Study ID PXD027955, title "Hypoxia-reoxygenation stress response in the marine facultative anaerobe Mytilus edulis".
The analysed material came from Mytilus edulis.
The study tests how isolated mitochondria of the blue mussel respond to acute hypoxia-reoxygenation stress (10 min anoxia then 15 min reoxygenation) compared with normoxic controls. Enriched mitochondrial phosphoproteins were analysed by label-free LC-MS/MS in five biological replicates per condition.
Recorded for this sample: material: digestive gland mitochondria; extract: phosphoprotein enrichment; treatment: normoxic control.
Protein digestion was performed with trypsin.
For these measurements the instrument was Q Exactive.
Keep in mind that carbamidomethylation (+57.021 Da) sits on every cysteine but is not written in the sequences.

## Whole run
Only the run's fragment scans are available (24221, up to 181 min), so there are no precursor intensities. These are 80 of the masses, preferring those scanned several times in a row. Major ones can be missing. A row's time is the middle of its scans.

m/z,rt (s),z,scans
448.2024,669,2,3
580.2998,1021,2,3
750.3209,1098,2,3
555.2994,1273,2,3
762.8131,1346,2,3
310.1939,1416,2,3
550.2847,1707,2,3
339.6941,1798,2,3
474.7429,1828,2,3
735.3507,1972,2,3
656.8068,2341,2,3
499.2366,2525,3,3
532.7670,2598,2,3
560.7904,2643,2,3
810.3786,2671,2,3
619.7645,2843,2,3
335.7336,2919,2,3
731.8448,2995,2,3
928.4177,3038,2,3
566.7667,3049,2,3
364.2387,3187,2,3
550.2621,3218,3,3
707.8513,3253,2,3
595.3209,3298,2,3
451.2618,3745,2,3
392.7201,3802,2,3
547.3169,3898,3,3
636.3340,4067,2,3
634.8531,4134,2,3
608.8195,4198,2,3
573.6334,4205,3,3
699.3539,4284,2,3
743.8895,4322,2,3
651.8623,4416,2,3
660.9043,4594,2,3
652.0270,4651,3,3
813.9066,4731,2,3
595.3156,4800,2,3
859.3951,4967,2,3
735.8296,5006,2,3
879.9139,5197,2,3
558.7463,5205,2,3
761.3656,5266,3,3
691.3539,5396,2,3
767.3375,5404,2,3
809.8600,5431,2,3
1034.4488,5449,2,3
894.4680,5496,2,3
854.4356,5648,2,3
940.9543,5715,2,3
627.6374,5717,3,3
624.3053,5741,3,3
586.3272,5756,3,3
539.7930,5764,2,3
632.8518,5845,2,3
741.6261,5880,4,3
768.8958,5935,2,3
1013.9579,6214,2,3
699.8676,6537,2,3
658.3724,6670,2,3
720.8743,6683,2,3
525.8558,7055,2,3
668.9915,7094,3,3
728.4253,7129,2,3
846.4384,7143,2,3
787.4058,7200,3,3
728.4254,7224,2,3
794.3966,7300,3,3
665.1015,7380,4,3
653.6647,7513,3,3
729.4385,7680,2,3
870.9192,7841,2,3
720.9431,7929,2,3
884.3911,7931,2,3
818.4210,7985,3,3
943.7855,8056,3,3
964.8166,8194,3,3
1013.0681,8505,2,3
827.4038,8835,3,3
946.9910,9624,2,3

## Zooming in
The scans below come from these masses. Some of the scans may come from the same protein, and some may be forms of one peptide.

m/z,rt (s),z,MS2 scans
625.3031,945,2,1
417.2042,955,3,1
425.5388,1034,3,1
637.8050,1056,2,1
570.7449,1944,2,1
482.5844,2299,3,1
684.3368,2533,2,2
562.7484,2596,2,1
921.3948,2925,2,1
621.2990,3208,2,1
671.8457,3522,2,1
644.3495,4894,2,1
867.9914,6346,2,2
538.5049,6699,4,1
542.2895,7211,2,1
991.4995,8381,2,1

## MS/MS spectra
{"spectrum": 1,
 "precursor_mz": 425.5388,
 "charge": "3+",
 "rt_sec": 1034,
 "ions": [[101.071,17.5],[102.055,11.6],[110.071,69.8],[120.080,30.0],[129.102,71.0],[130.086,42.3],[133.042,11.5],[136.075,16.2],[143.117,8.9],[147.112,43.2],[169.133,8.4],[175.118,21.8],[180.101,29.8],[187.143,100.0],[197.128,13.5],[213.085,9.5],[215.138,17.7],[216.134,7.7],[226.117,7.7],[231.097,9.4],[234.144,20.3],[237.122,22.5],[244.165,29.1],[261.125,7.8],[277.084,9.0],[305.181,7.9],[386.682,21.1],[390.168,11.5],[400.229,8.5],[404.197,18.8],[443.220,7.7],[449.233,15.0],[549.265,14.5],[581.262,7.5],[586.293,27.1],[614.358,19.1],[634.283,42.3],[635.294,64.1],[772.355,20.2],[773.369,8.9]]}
First choice: LM(ox)ELHGEGSASK
Reliability: 0.99
Marked peaks:
129.102 → y1-H2O
110.071 → imm. H
635.294 → y7
147.112 → y1
130.086 → y1-NH3
386.682 → y8++
234.144 → y2
772.355 → y8
449.233 → y5
549.265 → y11-CH4SO++
197.128 → b2-CH4SO
102.055 → imm. E
390.168 → b3
305.181 → y3
261.125 → b2
443.220 → y9++
216.134 → y2-H2O
581.262 → y11++

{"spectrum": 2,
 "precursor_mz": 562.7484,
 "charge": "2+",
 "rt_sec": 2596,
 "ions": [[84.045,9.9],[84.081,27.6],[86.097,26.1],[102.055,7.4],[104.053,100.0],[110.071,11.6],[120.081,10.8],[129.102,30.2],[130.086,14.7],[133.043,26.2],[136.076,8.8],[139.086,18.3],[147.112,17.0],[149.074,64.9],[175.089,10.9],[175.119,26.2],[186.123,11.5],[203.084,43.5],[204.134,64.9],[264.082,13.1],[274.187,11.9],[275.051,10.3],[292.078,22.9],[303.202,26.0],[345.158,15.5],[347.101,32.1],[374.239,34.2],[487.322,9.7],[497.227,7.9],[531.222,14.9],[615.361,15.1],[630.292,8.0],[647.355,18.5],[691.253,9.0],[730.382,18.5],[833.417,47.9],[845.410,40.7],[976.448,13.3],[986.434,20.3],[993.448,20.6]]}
First choice: MCGECIAVGK
Reliability: 0.99
Marked peaks:
104.053 → imm. M
204.134 → y2
833.417 → y8
374.239 → y4
347.101 → internal CGE
129.102 → y1-H2O
84.081 → imm. K-NH3
133.043 → imm. C(cam)
86.097 → imm. L/I
303.202 → y3
292.078 → b2
993.448 → y9
647.355 → y6
147.112 → y1
345.158 → internal CIA
130.086 → y1-NH3
264.082 → a2
186.123 → y2-H2O
84.045 → imm. E-H2O
487.322 → y5
497.227 → y9++
102.055 → imm. E

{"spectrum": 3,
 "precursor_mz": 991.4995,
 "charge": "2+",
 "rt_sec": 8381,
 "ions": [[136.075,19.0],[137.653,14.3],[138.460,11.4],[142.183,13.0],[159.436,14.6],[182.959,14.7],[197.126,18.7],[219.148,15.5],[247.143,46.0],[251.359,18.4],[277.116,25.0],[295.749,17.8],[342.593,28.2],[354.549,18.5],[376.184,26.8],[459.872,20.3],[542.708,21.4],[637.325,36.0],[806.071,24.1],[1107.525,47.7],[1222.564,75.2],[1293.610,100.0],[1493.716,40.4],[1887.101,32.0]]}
First choice: VFEISLADLQNDEVSFR
Reliability: 0.90
Marked peaks:
1293.610 → y11
1222.564 → y10
1107.525 → y9
247.143 → b2
1493.716 → y13
637.325 → y5
376.184 → b3
277.116 → internal FE
219.148 → a2

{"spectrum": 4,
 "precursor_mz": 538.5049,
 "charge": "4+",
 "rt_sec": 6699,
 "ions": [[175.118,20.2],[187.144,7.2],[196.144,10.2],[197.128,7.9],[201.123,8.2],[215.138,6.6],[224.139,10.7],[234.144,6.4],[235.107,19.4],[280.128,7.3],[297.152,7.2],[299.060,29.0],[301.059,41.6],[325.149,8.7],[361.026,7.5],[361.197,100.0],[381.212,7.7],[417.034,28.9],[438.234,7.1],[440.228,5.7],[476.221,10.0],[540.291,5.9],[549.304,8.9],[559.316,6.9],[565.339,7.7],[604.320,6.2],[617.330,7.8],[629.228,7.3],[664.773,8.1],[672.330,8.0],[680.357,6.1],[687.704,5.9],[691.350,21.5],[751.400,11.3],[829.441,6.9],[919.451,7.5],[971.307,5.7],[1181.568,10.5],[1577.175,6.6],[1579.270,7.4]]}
First choice: unknown

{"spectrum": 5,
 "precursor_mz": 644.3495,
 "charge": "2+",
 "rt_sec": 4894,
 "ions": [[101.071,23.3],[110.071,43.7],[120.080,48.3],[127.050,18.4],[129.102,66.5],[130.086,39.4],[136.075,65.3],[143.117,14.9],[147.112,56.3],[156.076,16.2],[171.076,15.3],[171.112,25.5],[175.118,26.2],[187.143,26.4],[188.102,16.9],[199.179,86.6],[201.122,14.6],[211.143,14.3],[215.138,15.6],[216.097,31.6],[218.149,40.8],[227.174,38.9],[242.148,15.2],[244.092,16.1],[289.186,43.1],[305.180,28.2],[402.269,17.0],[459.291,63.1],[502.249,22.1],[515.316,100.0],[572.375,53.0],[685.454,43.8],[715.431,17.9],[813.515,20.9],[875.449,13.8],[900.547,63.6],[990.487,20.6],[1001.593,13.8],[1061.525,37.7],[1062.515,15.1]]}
First choice: GDNTSQLLGLAAK
Reliability: 0.99
Marked peaks:
129.102 → y1-H2O
900.547 → y9
459.291 → y5
147.112 → y1
572.375 → y6
685.454 → y7
289.186 → y3
218.149 → y2
130.086 → y1-NH3
101.071 → imm. Q
813.515 → y8
402.269 → y4
242.148 → internal GLA
201.122 → y2-NH3
1001.593 → y10

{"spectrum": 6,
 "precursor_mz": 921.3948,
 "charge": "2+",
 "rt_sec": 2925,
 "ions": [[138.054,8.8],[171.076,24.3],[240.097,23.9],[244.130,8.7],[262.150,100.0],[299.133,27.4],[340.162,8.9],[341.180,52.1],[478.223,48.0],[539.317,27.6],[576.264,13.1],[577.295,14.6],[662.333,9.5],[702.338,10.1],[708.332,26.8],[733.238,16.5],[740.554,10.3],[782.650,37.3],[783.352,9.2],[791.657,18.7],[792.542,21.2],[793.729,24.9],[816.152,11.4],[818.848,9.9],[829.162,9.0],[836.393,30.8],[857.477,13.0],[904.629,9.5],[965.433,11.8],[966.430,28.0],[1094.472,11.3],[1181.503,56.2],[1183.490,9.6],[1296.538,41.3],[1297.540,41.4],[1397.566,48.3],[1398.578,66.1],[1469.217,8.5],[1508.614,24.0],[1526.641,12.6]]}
First choice: STQQTDSEEQMVTDSR
Reliability: 0.99
Marked peaks:
262.150 → y2
1398.578 → y12 13C
1181.503 → y10
1397.566 → y12
478.223 → y4
1297.540 → y11 13C
1296.538 → y11
836.393 → y7
299.133 → b3-H2O
708.332 → y6
171.076 → b2-H2O
1508.614 → y13-NH3
577.295 → y5
965.433 → y8
1094.472 → y9
818.848 → y14-NH3++

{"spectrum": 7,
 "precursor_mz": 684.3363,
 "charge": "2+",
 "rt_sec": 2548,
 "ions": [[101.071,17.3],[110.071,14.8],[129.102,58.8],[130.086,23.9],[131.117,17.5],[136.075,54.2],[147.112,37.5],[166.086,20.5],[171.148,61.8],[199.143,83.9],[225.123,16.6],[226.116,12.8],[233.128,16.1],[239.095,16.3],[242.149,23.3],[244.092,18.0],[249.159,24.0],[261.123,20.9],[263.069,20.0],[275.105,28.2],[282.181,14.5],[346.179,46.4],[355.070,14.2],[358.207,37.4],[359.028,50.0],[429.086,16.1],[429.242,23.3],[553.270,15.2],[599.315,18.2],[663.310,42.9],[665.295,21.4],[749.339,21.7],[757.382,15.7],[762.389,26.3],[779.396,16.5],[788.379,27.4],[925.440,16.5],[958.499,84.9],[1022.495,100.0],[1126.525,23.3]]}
First choice: VVM(ox)PYVSM(ox)APNK
Reliability: 0.99
Marked peaks:
1022.495 → y9
958.499 → y9-CH4SO
199.143 → b2
171.148 → a2
129.102 → y1-H2O
136.075 → imm. Y
346.179 → b3
663.310 → y6
147.112 → y1
358.207 → y3
130.086 → y1-NH3
429.242 → y4
665.295 → internal PYVSM(ox)A
261.123 → internal PY
599.315 → y6-CH4SO
925.440 → y8
233.128 → internal PY-CO
282.181 → b3-CH4SO

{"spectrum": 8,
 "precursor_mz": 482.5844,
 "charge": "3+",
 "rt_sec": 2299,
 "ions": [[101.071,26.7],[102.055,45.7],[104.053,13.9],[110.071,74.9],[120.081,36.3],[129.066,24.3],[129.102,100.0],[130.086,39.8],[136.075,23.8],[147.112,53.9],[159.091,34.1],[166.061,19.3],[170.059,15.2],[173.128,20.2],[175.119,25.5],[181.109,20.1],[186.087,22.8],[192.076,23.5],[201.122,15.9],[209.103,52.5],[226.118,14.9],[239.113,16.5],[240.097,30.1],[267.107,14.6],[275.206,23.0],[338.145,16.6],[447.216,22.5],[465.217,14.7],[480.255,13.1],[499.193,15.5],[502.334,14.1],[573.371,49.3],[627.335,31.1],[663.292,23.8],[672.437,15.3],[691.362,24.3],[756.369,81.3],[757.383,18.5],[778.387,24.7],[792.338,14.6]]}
First choice: QQMEQEVANIKK
Reliability: 0.90
Marked peaks:
129.102 → y1-H2O
147.112 → y1
573.371 → y5
102.055 → imm. E
130.086 → y1-NH3
240.097 → b2-NH3
101.071 → a1
275.206 → y2
239.113 → b2-H2O
499.193 → b4-H2O
672.437 → y6
502.334 → y4
104.053 → imm. M

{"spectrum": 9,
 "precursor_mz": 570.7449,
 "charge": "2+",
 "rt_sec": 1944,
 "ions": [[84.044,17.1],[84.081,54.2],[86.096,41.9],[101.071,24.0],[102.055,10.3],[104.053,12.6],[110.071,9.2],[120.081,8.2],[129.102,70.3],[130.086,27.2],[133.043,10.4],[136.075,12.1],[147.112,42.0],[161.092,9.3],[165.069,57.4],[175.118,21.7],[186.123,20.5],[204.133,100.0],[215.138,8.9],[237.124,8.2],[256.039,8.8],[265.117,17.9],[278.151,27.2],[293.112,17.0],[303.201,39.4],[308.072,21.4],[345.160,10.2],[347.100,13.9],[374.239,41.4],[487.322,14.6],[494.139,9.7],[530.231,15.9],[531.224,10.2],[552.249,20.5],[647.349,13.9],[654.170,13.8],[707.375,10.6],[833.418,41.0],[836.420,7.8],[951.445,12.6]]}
Against scan 2, this peptide measures about 15.99 Da heavier. The peaks in common include scan 2's y1, y2, y3, y4, y5, y6 and y8. Shifted by that mass: scan 2's b2 to 308.072.
First choice: M(ox)CGECIAVGK
Reliability: 0.99
Marked peaks:
204.133 → y2
129.102 → y1-H2O
84.081 → imm. K-NH3
147.112 → y1
86.096 → imm. L/I
374.239 → y4
833.418 → y8
303.201 → y3
130.086 → y1-NH3
308.072 → b2
186.123 → y2-H2O
84.044 → imm. E-H2O
487.322 → y5
347.100 → internal CGE
647.349 → y6
654.170 → b5
104.053 → imm. M
133.043 → imm. C(cam)
102.055 → imm. E
345.160 → internal CIA
494.139 → b4

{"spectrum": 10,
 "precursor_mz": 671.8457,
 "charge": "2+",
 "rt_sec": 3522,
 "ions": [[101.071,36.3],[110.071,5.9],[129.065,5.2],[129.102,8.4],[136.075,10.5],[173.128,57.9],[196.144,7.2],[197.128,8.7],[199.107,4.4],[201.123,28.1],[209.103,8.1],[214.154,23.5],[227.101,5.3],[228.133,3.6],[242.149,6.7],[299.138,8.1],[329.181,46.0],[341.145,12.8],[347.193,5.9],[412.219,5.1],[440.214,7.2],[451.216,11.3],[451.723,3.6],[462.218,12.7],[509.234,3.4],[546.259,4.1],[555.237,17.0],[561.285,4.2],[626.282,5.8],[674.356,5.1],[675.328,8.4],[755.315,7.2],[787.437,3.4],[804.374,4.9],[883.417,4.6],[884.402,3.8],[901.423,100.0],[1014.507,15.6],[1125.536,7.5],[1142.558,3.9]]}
First choice: TVQIPENVDAEK
Reliability: 0.99
Marked peaks:
901.423 → y8
173.128 → a2
329.181 → b3
101.071 → imm. Q
201.123 → b2
214.154 → internal QI-CO
555.237 → internal PENVD
1014.507 → y9
341.145 → internal PEN
462.218 → y4
451.216 → y8++
675.328 → y6
129.102 → y1-H2O
1125.536 → y10-NH3
440.214 → internal PENV
242.149 → internal QI
347.193 → y3
227.101 → internal PE
804.374 → y7
883.417 → y8-H2O
199.107 → internal PE-CO
561.285 → y5
1142.558 → y10
884.402 → y8-NH3
228.133 → internal VQ

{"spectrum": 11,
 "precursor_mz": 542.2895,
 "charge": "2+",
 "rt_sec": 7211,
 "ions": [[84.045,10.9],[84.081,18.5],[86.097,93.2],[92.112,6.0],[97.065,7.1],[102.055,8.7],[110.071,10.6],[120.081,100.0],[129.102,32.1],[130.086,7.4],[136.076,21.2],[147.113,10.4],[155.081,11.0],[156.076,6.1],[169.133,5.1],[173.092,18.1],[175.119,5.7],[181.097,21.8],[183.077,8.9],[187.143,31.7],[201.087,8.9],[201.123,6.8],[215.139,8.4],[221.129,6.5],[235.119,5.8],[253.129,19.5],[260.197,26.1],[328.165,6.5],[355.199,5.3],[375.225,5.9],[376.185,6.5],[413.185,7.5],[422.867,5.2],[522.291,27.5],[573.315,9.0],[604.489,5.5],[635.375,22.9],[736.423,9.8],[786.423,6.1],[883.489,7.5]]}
First choice: EAFTLFDLK
Reliability: 0.99
Marked peaks:
120.081 → imm. F
86.097 → imm. L/I
129.102 → y1-H2O
187.143 → internal TL-CO
522.291 → y4
260.197 → y2
635.375 → y5
84.081 → imm. K-NH3
173.092 → a2
84.045 → imm. E-H2O
147.113 → y1
736.423 → y6
183.077 → b2-H2O
201.087 → b2
102.055 → a1
215.139 → internal TL
883.489 → y7
130.086 → y1-NH3
376.185 → internal LFD
375.225 → y3

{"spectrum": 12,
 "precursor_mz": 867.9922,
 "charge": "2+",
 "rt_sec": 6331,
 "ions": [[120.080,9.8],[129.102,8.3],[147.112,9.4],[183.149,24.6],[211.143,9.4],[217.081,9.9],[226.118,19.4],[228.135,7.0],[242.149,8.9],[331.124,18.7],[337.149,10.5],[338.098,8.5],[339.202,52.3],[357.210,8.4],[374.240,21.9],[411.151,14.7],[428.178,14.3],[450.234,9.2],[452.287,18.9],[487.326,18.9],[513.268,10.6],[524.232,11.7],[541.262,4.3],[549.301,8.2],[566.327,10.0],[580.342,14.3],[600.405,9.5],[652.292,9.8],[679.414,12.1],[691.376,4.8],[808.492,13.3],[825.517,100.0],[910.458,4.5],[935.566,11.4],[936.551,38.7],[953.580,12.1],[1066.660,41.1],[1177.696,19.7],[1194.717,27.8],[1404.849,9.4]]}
First choice: TDNPIQLQPQLINLK
Reliability: 0.99
Marked peaks:
825.517 → y7
339.202 → internal PIQ
1066.660 → y9
936.551 → y8-NH3
1194.717 → y10
183.149 → internal PI-CO
374.240 → y3
1177.696 → y10-NH3
226.118 → internal QP
452.287 → internal PIQL
487.326 → y4
331.124 → b3
411.151 → b4-NH3
428.178 → b4
580.342 → internal PIQLQ
808.492 → y7-NH3
953.580 → y8
679.414 → internal PQLINL
524.232 → b5-NH3
513.268 → a5
566.327 → internal PQLIN
217.081 → b2
652.292 → b6-NH3
600.405 → y5
147.112 → y1
211.143 → internal PI
1404.849 → y12
242.149 → internal IQ
357.210 → y3-NH3
129.102 → y1-H2O
228.135 → internal IN
910.458 → b8
541.262 → b5

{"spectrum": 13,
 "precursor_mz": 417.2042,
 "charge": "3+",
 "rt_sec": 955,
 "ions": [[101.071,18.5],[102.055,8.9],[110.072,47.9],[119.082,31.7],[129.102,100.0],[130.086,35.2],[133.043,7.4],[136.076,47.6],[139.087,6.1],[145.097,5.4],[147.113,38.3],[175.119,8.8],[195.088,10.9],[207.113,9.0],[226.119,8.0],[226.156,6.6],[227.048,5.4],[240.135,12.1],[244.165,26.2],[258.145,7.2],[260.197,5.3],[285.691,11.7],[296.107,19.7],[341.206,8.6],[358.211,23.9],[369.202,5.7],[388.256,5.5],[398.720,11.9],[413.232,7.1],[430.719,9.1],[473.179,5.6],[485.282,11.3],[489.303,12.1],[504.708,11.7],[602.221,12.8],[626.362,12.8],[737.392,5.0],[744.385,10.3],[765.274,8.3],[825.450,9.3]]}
First choice: TCYAQHTQIK
Reliability: 0.99
Marked peaks:
129.102 → y1-H2O
110.072 → imm. H
136.076 → imm. Y
147.113 → y1
130.086 → y1-NH3
101.071 → imm. Q
626.362 → y5
489.303 → y4
825.450 → y7
133.043 → imm. C(cam)
413.232 → y7++
369.202 → y6-NH3++
388.256 → y3
260.197 → y2
737.392 → y6-NH3

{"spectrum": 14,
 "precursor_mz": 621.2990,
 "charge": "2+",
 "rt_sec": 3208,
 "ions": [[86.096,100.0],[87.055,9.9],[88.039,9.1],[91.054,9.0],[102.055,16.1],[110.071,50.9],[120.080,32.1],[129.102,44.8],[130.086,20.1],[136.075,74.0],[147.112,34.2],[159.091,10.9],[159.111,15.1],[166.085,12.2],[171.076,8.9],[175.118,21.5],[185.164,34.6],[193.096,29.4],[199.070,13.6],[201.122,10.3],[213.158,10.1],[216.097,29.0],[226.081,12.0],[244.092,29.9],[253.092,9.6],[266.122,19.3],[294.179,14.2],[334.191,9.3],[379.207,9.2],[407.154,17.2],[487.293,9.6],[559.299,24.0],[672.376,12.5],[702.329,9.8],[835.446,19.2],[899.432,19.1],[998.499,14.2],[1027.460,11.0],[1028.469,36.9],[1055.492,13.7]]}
First choice: NEYYLHQFK
Reliability: 0.99
Marked peaks:
86.096 → imm. L/I
136.075 → imm. Y
110.071 → imm. H
129.102 → y1-H2O
147.112 → y1
120.080 → imm. F
244.092 → b2
216.097 → a2
559.299 → y4
130.086 → y1-NH3
266.122 → internal HQ
835.446 → y6
407.154 → b3
102.055 → imm. E
294.179 → y2
998.499 → y7
672.376 → y5
226.081 → b2-H2O
87.055 → a1
379.207 → internal LHQ

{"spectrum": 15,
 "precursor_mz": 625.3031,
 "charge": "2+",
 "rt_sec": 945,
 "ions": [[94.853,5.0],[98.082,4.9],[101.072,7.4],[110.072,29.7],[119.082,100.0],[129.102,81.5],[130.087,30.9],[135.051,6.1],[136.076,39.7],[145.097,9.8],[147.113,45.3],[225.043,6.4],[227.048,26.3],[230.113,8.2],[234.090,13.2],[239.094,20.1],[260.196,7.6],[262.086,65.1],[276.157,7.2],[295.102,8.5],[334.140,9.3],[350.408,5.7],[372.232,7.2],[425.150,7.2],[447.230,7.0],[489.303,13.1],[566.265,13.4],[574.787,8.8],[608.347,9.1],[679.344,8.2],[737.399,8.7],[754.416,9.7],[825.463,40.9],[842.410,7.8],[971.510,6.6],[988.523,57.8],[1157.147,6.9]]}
The same neutral mass as scan 13, in a different charge state and at about the same time. The peaks in common include that scan's y1, y2, y4 and y7.
First choice: TCYAQHTQIK
Reliability: 0.99
Marked peaks:
129.102 → y1-H2O
262.086 → b2
988.523 → y8
147.113 → y1
825.463 → y7
136.076 → imm. Y
130.087 → y1-NH3
110.072 → imm. H
566.265 → y9-NH3++
234.090 → a2
489.303 → y4
754.416 → y6
608.347 → y5-H2O
574.787 → y9++
737.399 → y6-NH3
230.113 → internal TQ
260.196 → y2
101.072 → imm. Q
425.150 → b3
971.510 → y8-NH3

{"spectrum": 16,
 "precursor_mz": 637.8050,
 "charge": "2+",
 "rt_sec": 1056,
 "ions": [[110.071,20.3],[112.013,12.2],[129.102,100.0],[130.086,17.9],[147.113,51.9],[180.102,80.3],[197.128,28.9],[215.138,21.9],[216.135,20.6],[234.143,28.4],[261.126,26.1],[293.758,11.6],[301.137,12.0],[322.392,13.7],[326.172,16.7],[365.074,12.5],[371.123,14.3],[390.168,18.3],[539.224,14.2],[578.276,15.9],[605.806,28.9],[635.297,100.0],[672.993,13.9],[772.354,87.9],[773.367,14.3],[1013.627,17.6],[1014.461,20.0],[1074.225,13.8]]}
The same neutral mass as scan 1, at another charge and at about the same time. Recurring here: that scan's b2, b3, y1, y2, y7 and y8.
First choice: LM(ox)ELHGEGSASK
Reliability: 0.99
Marked peaks:
129.102 → y1-H2O
635.297 → y7
772.354 → y8
147.113 → y1
605.806 → parent-CH4SO++
197.128 → b2-CH4SO
234.143 → y2
261.126 → b2
216.135 → y2-H2O
110.071 → imm. H
390.168 → b3
130.086 → y1-NH3
326.172 → b3-CH4SO
578.276 → y6

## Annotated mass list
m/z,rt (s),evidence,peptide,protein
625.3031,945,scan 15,TCYAQHTQIK,Small ribosomal subunit protein eS1 (A0A8S3S1Z5)
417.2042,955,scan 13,TCYAQHTQIK,Small ribosomal subunit protein eS1 (A0A8S3S1Z5)
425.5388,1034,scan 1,LM(ox)ELHGEGSASK,Small ribosomal subunit protein eS1 (A0A8S3S1Z5)
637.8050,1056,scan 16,LM(ox)ELHGEGSASK,Small ribosomal subunit protein eS1 (A0A8S3S1Z5)
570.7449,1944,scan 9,M(ox)CGECIAVGK,Integrin beta (A0A8S3SKP9)
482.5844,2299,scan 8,QQMEQEVANIKK,COPS7 (A0A8S3UTK1)
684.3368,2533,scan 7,VVM(ox)PYVSM(ox)APNK,Integrin beta (A0A8S3SKP9)
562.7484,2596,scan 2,MCGECIAVGK,Integrin beta (A0A8S3SKP9)
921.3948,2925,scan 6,STQQTDSEEQMVTDSR,COPS7 (A0A8S3UTK1)
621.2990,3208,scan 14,NEYYLHQFK,SLC3A1 (A0A8S3RII7)
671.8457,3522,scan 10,TVQIPENVDAEK,SHSP domain-containing protein (A0A8S3R846)
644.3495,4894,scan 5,GDNTSQLLGLAAK,peptidyl-tRNA hydrolase (A0A8S3U458)
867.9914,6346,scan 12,TDNPIQLQPQLINLK,Integrin beta (A0A8S3SKP9)
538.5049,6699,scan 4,no label,-
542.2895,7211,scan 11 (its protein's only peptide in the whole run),EAFTLFDLK,Sulfhydryl light chain (A0A8S3RIT1) (rests on one peptide)
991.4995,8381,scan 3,VFEISLADLQNDEVSFR,Small ribosomal subunit protein eS1 (A0A8S3S1Z5)

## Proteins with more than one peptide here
- Scans 1, 3, 13, 15 and 16: 3 peptides of Small ribosomal subunit protein eS1 (MEDL_26476, A0A8S3S1Z5). These scans cover residues 66-82, 153-162 and 228-239 of its 613 residues.
- Scans 2, 7, 9 and 12: 3 peptides of Integrin beta (MEDL_31186, A0A8S3SKP9). These scans cover residues 67-76, 129-143 and 212-223 of its 232 residues.
- Scans 6 and 8: 2 peptides of COPS7 (MEDL_60565, A0A8S3UTK1). These scans cover residues 190-201 and 205-220 of its 248 residues.